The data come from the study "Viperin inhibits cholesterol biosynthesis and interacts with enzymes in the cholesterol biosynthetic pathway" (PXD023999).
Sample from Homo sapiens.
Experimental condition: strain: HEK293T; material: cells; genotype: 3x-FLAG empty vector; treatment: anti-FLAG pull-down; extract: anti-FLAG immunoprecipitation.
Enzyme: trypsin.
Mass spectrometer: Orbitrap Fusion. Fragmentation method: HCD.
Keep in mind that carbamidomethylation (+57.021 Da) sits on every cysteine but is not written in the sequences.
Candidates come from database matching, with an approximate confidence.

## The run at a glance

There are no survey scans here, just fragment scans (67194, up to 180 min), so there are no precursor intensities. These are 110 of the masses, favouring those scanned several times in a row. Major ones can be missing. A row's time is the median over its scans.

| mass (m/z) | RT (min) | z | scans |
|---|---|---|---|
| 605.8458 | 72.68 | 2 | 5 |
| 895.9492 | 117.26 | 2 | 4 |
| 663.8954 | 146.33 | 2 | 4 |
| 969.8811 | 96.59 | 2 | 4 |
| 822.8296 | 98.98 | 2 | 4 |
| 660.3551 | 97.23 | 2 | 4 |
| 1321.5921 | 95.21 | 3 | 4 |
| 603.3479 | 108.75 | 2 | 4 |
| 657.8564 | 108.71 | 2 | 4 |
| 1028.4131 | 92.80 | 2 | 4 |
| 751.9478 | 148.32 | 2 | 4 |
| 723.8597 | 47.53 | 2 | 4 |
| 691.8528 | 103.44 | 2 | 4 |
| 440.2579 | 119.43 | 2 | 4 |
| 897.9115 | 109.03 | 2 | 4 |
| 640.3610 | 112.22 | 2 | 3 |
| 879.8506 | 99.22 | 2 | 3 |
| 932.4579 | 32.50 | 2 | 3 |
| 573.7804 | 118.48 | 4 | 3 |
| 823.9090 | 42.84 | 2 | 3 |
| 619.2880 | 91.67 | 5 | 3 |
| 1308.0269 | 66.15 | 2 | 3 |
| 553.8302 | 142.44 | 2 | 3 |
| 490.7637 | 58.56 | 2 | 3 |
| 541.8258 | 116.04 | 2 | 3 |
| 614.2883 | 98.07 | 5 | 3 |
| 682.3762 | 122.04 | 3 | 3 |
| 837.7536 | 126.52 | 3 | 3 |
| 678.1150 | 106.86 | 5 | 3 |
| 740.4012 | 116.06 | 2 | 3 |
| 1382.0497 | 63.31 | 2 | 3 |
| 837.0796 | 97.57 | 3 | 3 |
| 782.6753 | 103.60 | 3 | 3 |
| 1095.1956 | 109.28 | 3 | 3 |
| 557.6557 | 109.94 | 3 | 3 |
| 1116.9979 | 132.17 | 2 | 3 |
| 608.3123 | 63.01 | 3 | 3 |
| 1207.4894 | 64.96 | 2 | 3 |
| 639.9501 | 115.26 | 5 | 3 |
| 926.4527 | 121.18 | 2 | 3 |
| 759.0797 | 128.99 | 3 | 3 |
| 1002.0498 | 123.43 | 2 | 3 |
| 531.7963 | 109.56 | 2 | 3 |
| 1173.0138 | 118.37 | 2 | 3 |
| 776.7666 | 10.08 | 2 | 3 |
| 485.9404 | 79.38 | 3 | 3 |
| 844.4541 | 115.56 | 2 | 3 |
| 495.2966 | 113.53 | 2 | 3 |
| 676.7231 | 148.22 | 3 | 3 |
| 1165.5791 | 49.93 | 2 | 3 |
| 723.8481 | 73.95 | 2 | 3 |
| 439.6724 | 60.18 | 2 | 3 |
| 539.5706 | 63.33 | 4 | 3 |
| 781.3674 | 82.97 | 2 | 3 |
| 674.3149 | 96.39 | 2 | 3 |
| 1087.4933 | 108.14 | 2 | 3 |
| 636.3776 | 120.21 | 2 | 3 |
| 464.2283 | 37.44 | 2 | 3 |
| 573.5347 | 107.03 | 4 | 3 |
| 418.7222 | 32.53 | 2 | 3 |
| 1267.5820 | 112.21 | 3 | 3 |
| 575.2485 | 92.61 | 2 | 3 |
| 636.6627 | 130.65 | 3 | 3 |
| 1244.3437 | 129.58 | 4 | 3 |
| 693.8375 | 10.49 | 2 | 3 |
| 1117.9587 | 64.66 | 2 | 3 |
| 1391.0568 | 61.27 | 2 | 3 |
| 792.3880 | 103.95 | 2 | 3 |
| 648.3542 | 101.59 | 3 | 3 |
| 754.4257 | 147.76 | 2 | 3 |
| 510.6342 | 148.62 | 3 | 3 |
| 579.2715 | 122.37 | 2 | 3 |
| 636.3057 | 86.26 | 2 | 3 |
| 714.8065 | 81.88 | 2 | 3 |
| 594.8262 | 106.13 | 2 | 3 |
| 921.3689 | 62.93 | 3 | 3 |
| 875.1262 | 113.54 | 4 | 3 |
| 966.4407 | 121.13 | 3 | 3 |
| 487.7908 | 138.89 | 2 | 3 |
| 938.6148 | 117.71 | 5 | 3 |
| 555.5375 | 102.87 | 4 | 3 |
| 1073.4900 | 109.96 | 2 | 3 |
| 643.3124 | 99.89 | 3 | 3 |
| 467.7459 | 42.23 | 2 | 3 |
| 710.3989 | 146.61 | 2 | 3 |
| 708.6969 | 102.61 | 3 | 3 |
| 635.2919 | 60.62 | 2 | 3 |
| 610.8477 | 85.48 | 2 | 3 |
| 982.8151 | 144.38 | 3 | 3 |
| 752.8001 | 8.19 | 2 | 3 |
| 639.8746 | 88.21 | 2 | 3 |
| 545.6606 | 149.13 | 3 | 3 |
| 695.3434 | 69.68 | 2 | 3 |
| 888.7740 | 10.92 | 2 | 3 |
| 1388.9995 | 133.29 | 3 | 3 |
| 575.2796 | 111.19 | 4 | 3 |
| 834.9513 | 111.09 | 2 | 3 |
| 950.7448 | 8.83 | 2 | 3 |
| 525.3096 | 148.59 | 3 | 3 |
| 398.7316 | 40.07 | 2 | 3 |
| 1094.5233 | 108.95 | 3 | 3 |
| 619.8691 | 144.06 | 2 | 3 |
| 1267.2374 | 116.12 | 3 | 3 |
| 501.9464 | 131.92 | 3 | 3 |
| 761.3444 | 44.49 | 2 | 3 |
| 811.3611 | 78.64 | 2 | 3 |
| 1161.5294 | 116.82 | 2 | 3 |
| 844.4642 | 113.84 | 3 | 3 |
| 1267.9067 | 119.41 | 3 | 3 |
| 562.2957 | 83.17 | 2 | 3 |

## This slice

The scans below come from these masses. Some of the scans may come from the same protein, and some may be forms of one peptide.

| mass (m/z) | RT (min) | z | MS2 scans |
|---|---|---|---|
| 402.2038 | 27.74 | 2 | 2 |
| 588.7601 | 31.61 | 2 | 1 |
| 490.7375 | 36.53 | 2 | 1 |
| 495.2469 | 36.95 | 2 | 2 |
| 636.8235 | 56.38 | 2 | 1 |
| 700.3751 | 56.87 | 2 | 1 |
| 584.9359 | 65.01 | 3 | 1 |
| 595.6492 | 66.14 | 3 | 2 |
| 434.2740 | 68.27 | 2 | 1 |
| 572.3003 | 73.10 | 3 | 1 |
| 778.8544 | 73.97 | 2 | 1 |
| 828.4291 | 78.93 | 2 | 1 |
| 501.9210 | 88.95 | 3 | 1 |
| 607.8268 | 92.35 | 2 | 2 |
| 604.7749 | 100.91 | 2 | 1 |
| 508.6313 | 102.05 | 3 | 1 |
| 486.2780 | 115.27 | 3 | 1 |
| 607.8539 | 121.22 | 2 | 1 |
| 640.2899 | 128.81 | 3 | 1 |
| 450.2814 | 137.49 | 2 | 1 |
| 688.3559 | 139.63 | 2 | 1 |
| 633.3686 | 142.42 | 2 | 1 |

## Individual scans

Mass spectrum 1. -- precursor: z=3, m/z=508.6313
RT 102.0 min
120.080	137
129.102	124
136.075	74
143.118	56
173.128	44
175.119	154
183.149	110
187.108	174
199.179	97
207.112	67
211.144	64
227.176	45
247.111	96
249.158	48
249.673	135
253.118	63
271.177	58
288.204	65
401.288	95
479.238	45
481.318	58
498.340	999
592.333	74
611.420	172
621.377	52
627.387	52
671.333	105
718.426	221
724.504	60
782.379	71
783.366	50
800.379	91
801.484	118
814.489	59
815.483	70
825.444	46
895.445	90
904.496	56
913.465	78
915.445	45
Peaks accounted for: y4 (498.340), y5 (611.420), y1 (175.119), y4++ (249.673), internal-LP-CO (183.149), b6 (671.333), internal-LL-CO (199.179), y3 (401.288), b7 (800.379), b8-H2O (895.445), b8 (913.465), b7-H2O (782.379), y2 (288.204), internal-LP (211.144), y6 (724.504), y2-NH3 (271.177), y4-NH3 (481.318), b7-NH3 (783.366), internal-LL (227.176)
Interpretation: ELKENGELLPILR
Match confidence: confident

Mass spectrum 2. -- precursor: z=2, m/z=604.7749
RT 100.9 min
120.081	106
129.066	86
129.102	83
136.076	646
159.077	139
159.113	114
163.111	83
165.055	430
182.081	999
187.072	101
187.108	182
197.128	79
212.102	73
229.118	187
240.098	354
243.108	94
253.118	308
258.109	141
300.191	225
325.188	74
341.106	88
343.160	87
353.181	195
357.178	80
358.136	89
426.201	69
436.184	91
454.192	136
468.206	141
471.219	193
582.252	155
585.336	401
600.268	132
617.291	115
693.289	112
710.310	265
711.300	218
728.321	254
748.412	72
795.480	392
Peaks accounted for: y1 (182.081), Imm-Y (136.076), b2-H2O (240.098), y2 (253.118), b6-H2O (710.310), b6 (728.321), b6-NH3 (711.300), b3-H2O (353.181), internal-QLDN (471.219), internal-LD (229.118), b5-H2O (582.252), b4-H2O (468.206), b2 (258.109), internal-DA-CO (159.077), b5 (600.268), internal-DA (187.072), internal-NQ (243.108), internal-DNQ (358.136), internal-LDN (343.160), internal-QLD (357.178)
Interpretation: EQLDNQLDAY
Match confidence: confident

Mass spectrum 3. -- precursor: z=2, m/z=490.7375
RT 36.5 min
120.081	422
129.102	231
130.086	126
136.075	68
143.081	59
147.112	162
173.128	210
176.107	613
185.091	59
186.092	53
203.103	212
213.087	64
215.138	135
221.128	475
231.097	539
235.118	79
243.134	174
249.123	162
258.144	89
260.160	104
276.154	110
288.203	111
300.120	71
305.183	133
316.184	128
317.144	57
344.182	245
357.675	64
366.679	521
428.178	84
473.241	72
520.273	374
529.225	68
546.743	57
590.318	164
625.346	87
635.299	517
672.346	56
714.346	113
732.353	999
Peaks accounted for: y7 (732.353), y7++ (366.679), y6 (635.299), a2 (221.128), Imm-F (120.081), y5 (520.273), y1-H2O (129.102), y1 (147.112), b2 (249.123), y3 (305.183), y1-NH3 (130.086), y7-H2O (714.346), internal-PDSQ (428.178), internal-PDS (300.120), internal-PDSQT (529.225), internal-PD (213.087), y7-H2O++ (357.675), internal-PD-CO (185.091), internal-SQT (317.144)
Interpretation: FTPDSQTGK
Match confidence: confident

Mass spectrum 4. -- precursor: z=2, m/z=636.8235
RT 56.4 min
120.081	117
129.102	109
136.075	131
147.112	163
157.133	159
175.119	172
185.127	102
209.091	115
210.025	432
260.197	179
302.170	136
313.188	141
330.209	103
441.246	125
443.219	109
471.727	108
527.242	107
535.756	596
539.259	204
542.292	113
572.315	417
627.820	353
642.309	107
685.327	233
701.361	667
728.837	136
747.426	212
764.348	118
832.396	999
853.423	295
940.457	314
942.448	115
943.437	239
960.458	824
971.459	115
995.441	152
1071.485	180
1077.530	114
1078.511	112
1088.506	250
Peaks accounted for: y7 (832.396), y8 (960.458), y6 (701.361), y9-H2O++ (535.756), y5 (572.315), parent-H2O++ (627.820), y9 (1088.506), y8-NH3 (943.437), y9-NH3 (1071.485), a2 (157.133), b3 (313.188), y3 (302.170), b4 (441.246), b8 (971.459), y8-H2O (942.448), y8-H2O++ (471.727), b2 (185.127)
Interpretation: LAQQMENRPSV
Match confidence: confident

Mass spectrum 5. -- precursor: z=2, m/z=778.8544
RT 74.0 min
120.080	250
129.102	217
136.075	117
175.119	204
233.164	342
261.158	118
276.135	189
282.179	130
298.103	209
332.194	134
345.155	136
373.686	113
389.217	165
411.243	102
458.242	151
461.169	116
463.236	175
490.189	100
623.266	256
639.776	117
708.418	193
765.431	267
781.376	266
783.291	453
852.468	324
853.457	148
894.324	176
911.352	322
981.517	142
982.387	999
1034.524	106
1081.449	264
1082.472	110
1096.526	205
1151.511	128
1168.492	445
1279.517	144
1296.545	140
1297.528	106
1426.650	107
Peaks accounted for: y8 (982.387), y6 (783.291), y10 (1168.492), a2 (233.164), y7 (911.352), y9 (1081.449), y5 (623.266), Imm-F (120.080), y1-H2O (129.102), internal-FQ (276.135), y7-NH3 (894.324), y4 (463.236), b3 (389.217), b4-H2O (458.242), y11-NH3 (1279.517), y11 (1296.545), y3 (332.194), b2 (261.158), y11-H2O++ (639.776)
Interpretation: LFQSVAQCCMGQK
Match confidence: confident

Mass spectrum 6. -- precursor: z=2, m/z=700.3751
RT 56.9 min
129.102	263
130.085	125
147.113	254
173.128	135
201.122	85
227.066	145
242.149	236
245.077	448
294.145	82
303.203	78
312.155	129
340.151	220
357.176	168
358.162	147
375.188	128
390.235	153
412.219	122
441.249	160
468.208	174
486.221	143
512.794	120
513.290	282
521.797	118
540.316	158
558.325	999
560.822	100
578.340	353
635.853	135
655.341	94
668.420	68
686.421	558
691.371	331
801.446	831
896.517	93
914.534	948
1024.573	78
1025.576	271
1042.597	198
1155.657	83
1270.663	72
Peaks accounted for: y6 (558.325), y9 (914.534), y8 (801.446), y7 (686.421), b2 (245.077), y11++ (578.340), parent-H2O++ (691.371), y10-NH3++ (513.290), y1-H2O (129.102), y1 (147.113), internal-LQ (242.149), b3-H2O (340.151), y10 (1042.597), b4-H2O (468.208), internal-DLQ (357.176), y6-H2O (540.316), y4 (390.235), b3 (358.162), b2-H2O (227.066), b4 (486.221), y12++ (635.853), y1-NH3 (130.085), internal-DKPA (412.219), y10-H2O++ (512.794), y10++ (521.797), y9-H2O (896.517), y10-H2O (1024.573), y3 (303.203)
Interpretation: EDLQLDKPASGVK
Match confidence: confident

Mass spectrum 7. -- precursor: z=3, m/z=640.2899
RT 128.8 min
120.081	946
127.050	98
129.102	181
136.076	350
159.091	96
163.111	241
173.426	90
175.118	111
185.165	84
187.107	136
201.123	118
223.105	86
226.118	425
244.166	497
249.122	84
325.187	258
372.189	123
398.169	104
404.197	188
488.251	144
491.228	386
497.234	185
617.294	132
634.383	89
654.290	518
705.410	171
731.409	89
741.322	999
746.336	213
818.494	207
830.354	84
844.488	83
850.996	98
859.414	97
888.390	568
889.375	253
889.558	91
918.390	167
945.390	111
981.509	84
Peaks accounted for: y6 (741.322), Imm-F (120.081), y7 (888.390), y5 (654.290), y2 (244.166), internal-PQ (226.118), y4 (491.228), Imm-Y (136.076), internal-PQV (325.187), internal-PQVYEE (746.336), y3 (404.197), b5 (497.234), y1-H2O (129.102), b8 (918.390), internal-PQVY (488.251), internal-PQVYE (617.294), b4 (398.169)
Interpretation: GDPQVYEELFSYSCPK
Match confidence: confident

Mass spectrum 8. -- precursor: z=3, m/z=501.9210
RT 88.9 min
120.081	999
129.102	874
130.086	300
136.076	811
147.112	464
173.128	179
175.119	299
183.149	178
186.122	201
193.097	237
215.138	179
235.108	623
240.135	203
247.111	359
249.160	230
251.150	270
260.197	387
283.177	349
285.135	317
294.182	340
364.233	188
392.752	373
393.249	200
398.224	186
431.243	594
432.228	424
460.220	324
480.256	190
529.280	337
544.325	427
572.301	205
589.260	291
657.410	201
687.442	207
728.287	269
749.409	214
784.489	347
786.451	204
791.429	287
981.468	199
Peaks accounted for: Imm-F (120.081), y1-H2O (129.102), Imm-Y (136.076), y3 (431.243), y1 (147.112), y4 (544.325), a4 (432.228), y2 (294.182), b4 (460.220), y1-NH3 (130.086), b5 (589.260), y6 (786.451), b2 (240.135), y5 (657.410), internal-IIH (364.233)
Interpretation: (pyro)-QKGYEEEIIHFK
Match confidence: confident

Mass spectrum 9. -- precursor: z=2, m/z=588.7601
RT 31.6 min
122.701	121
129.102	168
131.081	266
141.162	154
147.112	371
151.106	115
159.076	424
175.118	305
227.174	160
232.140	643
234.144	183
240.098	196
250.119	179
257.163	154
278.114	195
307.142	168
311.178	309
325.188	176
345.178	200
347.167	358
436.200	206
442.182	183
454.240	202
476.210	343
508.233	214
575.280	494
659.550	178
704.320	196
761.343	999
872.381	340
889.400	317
Peaks accounted for: y7 (761.343), y2 (232.140), y5 (575.280), b2 (159.076), y3 (347.167), y4 (476.210), y8-NH3 (872.381), y8 (889.400), y1 (175.118), a2 (131.081), y8-H2O++ (436.200), y6 (704.320)
Interpretation: SAEQGEVEN(deam)GR
Match confidence: confident

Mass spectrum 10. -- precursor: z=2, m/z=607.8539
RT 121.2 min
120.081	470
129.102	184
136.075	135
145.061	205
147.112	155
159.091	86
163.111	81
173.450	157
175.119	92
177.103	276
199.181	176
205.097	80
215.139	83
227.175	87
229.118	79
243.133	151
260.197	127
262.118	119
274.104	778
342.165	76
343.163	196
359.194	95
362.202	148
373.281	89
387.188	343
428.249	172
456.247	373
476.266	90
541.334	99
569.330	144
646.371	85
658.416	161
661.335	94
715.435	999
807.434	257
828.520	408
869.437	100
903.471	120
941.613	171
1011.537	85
Peaks accounted for: y7 (715.435), b3 (274.104), y8 (828.520), b4 (387.188), b2 (145.061), internal-GGLD (343.163), y1-H2O (129.102), internal-LI-CO (199.181), y6 (658.416), y1 (147.112), internal-EL (243.133), y2 (260.197), a4 (359.194), y3 (373.281), internal-LI (227.175), internal-EL-CO (215.139), internal-LD (229.118)
Interpretation: SGELIGGLDIIK
Match confidence: confident

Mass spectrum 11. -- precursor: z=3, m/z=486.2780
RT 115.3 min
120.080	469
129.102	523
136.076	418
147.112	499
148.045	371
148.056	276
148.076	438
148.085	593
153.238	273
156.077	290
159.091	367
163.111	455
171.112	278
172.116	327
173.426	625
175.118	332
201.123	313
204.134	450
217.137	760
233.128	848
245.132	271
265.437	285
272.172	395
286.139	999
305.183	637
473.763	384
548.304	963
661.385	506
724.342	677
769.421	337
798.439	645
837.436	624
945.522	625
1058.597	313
Peaks accounted for: b3 (286.139), y6 (548.304), y8 (798.439), y3 (305.183), y9 (945.522), y1-H2O (129.102), y7 (661.385), y1 (147.112), Imm-F (120.080), y2 (204.134), y10 (1058.597), b2 (171.112)
Interpretation: LGDLLFHISGVTGK
Match confidence: confident

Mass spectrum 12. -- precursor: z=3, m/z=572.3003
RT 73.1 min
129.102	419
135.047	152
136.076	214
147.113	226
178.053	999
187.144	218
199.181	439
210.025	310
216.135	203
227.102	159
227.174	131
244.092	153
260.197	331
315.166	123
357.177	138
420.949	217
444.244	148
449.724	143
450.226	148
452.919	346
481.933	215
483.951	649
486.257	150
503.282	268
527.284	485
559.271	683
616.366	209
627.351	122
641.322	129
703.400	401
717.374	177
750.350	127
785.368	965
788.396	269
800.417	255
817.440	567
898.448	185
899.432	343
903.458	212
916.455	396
Peaks accounted for: b7 (785.368), b5 (559.271), y7 (817.440), y1-H2O (129.102), y6 (703.400), y2 (260.197), y4 (503.282), y7-NH3 (800.417), y1 (147.113), y5 (616.366), b2 (216.135), b8 (898.448), y4-NH3 (486.257), b4 (444.244), b8++ iso1 (450.226), b8++ (449.724), internal-EIN (357.177), internal-INS (315.166)
Interpretation: SKVEDPEINSIQDIK
Match confidence: confident

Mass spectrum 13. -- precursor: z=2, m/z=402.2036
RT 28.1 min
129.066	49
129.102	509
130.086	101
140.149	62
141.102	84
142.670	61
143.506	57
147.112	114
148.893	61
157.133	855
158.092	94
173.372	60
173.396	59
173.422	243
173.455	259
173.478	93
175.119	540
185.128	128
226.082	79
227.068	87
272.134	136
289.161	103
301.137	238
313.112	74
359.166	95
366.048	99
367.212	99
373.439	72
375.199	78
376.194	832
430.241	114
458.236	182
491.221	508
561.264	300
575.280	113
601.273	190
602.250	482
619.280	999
Peaks accounted for: y5 (619.280), a2 (157.133), y3 (376.194), y1 (175.119), y4 (491.221), y5-NH3 (602.250), y5-H2O++ (301.137), y5-H2O (601.273), y2-NH3 (272.134), b2 (185.128), y2 (289.161), y3-NH3 (359.166), y1-NH3 (158.092)
Interpretation: ALQDSNR
Match confidence: confident

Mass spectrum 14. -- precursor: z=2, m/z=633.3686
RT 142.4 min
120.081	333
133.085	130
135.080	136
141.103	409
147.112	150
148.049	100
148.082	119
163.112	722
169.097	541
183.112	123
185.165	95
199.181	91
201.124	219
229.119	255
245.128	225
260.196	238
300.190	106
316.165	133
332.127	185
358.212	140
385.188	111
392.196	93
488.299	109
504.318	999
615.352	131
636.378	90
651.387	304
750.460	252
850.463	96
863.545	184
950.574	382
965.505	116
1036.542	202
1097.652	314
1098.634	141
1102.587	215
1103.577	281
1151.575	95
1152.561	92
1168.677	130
Peaks accounted for: y4 (504.318), b2 (169.097), a2 (141.103), y8 (950.574), Imm-F (120.081), y9 (1097.652), y5 (651.387), y6 (750.460), y2 (260.196), internal-FP (245.128), internal-SL (201.124), y7 (863.545), y1 (147.112), internal-PFL (358.212), b3 (316.165), b6 (615.352), y10 (1168.677), internal-SL-H2O (183.112), b4-H2O (385.188), internal-SLV (300.190), internal-FPF (392.196)
Interpretation: PAFSLVFPFLK
Match confidence: confident

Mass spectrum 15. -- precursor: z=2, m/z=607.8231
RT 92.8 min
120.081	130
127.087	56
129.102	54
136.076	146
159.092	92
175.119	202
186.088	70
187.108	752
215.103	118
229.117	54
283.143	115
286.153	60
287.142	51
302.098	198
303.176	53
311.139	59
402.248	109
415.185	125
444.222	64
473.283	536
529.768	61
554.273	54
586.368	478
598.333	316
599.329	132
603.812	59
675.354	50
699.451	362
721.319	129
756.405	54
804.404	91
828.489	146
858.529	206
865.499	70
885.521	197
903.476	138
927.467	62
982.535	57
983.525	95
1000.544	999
Peaks accounted for: y9 (1000.544), a2 (187.108), y4 (473.283), y5 (586.368), y6 (699.451), y1 (175.119), internal-N(deam)GE (302.098), y8 (885.521), y7 (828.489), internal-N(deam)GEL (415.185), b2 (215.103), y3 (402.248), y9-NH3 (983.525), y2-NH3 (286.153), y9-H2O (982.535), y2 (303.176)
Interpretation: DVN(deam)GELIAVQR
Match confidence: confident

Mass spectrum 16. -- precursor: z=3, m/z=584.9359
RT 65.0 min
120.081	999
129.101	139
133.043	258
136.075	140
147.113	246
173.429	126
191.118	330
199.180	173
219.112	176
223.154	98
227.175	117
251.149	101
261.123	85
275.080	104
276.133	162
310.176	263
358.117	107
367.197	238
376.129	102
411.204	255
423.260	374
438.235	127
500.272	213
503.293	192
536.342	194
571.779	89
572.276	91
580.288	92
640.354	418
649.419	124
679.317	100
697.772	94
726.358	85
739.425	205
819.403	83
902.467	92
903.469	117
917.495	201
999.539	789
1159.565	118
Peaks accounted for: Imm-F (120.081), y8 (999.539), y5 (640.354), a2 (191.118), Imm-C(cam) (133.043), y8++ (500.272), y6 (739.425), y4 (503.293), b2 (219.112), Imm-Y (136.075), y9 (1159.565), internal-CNT-H2O (358.117), internal-CN (275.080), internal-CNT (376.129), y11-NH3++ (679.317), y9++ (580.288), y9-NH3++ iso1 (572.276), y9-NH3++ (571.779), internal-PY (261.123)
Interpretation: FACNTCPYVHNITR
Match confidence: confident

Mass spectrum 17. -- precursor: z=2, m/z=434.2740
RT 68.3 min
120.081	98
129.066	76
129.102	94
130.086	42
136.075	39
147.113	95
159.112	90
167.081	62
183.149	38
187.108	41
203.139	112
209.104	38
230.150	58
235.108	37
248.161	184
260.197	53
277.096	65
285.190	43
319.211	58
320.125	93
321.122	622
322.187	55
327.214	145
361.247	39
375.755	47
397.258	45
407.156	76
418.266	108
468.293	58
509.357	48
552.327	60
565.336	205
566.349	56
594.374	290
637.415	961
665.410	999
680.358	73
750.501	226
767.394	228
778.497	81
Peaks accounted for: b7 (665.410), a7 (637.415), b6 (594.374), a8 (750.501), b3 (327.214), y2 (203.139), b8 (778.497)
Interpretation: LGRPIGALA
Match confidence: fairly confident

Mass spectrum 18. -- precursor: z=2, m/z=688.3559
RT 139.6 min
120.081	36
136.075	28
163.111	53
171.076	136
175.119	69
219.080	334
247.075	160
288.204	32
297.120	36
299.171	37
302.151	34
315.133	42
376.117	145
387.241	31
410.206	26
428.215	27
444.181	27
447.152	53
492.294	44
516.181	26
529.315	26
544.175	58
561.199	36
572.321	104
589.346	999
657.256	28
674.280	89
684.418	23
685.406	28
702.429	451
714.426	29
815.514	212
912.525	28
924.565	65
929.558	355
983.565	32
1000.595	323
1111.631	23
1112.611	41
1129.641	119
Peaks accounted for: y5 (589.346), y6 (702.429), y8 (929.558), a2 (219.080), y9 (1000.595), y7 (815.514), b2 (247.075), b3 (376.117), y10 (1129.641), y5-NH3 (572.321), b6 (674.280), y1 (175.119), b5-NH3 (544.175), b4 (447.152), y4 (492.294), internal-EAN (315.133), y10-NH3 (1112.611), internal-ANL (299.171), b5 (561.199), Imm-F (120.081), internal-EAN-H2O (297.120), internal-PGF (302.151), y9-NH3 (983.565), y2 (288.204), b6-NH3 (657.256), y8-NH3 (912.525), y6-NH3 (685.406), internal-EANL (428.215), y10-H2O (1111.631)
Interpretation: DMEANLLPGFLR
Match confidence: confident

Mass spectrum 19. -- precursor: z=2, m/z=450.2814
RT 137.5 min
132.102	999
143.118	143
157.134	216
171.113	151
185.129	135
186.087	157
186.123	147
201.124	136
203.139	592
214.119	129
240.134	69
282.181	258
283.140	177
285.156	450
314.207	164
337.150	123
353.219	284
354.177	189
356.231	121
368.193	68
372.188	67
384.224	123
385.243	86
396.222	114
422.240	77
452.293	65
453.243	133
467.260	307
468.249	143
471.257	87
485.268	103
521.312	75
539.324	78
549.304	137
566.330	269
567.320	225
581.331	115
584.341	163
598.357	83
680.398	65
Peaks accounted for: y1 (132.102), y2 (203.139), b3 (285.156), b6-H2O (566.330), b6-NH3 (567.320), internal-SLL (314.207), b6 (584.341), internal-AN (186.087), b2 (171.113), internal-NV-CO (186.123), a2 (143.118), internal-SL (201.124), y2-H2O (185.129), b5-H2O (453.243), internal-NV (214.119), b4 (384.224), a4 (356.231), b5 (471.257), internal-SLLA (385.243), internal-ANVS (372.188), b7-NH3 (680.398)
Interpretation: VANVSLLAL
Match confidence: confident

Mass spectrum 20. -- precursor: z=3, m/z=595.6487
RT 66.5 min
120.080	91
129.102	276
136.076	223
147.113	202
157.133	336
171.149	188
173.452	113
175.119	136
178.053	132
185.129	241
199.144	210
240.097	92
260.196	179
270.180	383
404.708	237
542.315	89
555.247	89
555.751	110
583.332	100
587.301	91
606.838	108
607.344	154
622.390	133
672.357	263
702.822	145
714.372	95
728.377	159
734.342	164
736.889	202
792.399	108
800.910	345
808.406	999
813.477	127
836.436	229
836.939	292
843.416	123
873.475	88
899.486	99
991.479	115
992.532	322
Peaks accounted for: y14++ (800.910), a2 (157.133), y15++ iso1 (836.939), y1-H2O (129.102), y12++ (672.357), b2 (185.129), y15++ (836.436), y1 (147.113), y13++ (736.889), y2 (260.196), y11++ iso1 (607.344), y8 (813.477), y14-NH3++ (792.399), y11++ (606.838), y10++ (542.315)
Interpretation: LAQQ(deam)MENRPSVQAALK
Match confidence: leaning
Alternative assignments: LAQ(deam)QMENRPSVQAALK, doubtful
Localization is not certain.

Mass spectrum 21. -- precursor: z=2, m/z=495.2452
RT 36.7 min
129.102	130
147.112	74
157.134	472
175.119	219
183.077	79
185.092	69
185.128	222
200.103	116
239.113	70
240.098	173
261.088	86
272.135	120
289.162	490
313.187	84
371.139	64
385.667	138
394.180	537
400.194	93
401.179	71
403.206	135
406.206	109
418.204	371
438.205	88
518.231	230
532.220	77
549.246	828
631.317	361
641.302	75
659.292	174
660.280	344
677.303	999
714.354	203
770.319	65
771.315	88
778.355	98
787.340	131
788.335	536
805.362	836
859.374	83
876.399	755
Against scan 4, this peptide measures about 283.16 Da lighter. Shared peaks include that scan's b2 and b3. Shifted by that mass: that scan's y5 to 289.162 (y2 here), y6 to 418.204 (y3 here), y7 to 549.246 (y4 here), y8 to 677.303 (y5 here), y9 to 805.362 (y6 here).
Peaks accounted for: y5 (677.303), y6 (805.362), y4 (549.246), y7 (876.399), y6-H2O++ (394.180), y6-NH3 (788.335), y2 (289.162), a2 (157.134), y3 (418.204), y5-NH3 (660.280), b2 (185.128), y1 (175.119), y5-H2O (659.292), y2-NH3 (272.135), internal-AQ (200.103), y3-H2O (400.194), internal-ME (261.088), b3 (313.187), y7-NH3 (859.374), y4-NH3 (532.220), y3-NH3 (401.179)
Interpretation: LAQQMENR
Match confidence: confident

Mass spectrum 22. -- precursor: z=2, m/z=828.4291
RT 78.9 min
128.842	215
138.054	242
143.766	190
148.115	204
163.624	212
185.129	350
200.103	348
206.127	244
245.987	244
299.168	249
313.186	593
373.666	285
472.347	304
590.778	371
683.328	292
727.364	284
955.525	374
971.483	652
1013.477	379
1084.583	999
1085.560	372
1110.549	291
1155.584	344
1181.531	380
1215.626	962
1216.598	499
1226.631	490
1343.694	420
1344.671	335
Relative to scan 4, the neutral mass is about 383.21 Da heavier. The peaks in common include scan 4's b2 and b3. Moved by the same mass: that scan's y5 to 955.525 (y9 here), y6 to 1084.583 (y10 here), y7 to 1215.626 (y11 here), y8 to 1343.694 (y12 here).
Peaks accounted for: y10 (1084.583), y11 (1215.626), b8 (971.483), b3 (313.186), y12 (1343.694), y9 (955.525), b2 (185.129), internal-AQ (200.103), b6-H2O (683.328), b13++ (727.364)
Interpretation: LAQQMENRPSVQAAL
Match confidence: confident

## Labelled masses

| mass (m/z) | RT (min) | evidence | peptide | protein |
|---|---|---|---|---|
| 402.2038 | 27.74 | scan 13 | ALQDSNR | GCN1 |
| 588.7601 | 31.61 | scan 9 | SAEQGEVEN(deam)GR | TRAPPC6B |
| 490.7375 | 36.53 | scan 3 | FTPDSQTGK | WTAP |
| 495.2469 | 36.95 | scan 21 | LAQQMENR | CHTOP |
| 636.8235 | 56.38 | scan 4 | LAQQMENRPSV | CHTOP |
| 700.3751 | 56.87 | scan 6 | EDLQLDKPASGVK | GTF2I |
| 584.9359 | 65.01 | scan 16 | FACNTCPYVHNITR | POLR3K |
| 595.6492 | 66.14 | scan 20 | LAQQ(deam)MENRPSVQAALK (site uncertain) | CHTOP |
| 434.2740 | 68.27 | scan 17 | LGRPIGALA | CHTOP |
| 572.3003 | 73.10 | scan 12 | SKVEDPEINSIQDIK | PDCD11 |
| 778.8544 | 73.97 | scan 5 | LFQSVAQCCMGQK | CNOT1 |
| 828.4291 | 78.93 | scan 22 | LAQQMENRPSVQAAL | CHTOP |
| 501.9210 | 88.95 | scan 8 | (pyro)-QKGYEEEIIHFK | RAD50 |
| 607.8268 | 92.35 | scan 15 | DVN(deam)GELIAVQR | RAD50 |
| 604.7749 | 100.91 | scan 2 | EQLDNQLDAY | CHTOP |
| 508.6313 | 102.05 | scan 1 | ELKENGELLPILR | GLRX3 |
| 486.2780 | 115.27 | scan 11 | LGDLLFHISGVTGK | GCN1 |
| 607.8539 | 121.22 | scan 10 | SGELIGGLDIIK | GLRX3 |
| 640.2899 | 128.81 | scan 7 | GDPQVYEELFSYSCPK | EIF3L |
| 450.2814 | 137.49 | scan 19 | VANVSLLAL | RPS23 |
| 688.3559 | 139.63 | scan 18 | DMEANLLPGFLR | ORC5 |
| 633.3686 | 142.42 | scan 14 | PAFSLVFPFLK | GCN1 |

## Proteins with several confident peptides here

- Scans 1 and 10: 2 peptides of Glutaredoxin-3 (GLRX3, O76003). These scans cover residues 206-217 and 320-332 of its 335 residues.
- Scans 2, 4, 17, 20, 21 and 22: 6 peptides of Chromatin target of PRMT1 protein (CHTOP, Q9Y3Y2). These scans cover residues 55-70, 88-96 and 214-223 of its 248 residues.
- Scans 8 and 15: 2 peptides of DNA repair protein RAD50 (RAD50, Q92878). These scans cover residues 88-98 and 1078-1089 of its 1312 residues.
- Scans 11, 13 and 14: 3 peptides of Stalled ribosome sensor GCN1 (GCN1, Q92616). These scans cover residues 976-986, 1839-1852 and 2355-2361 of its 2671 residues.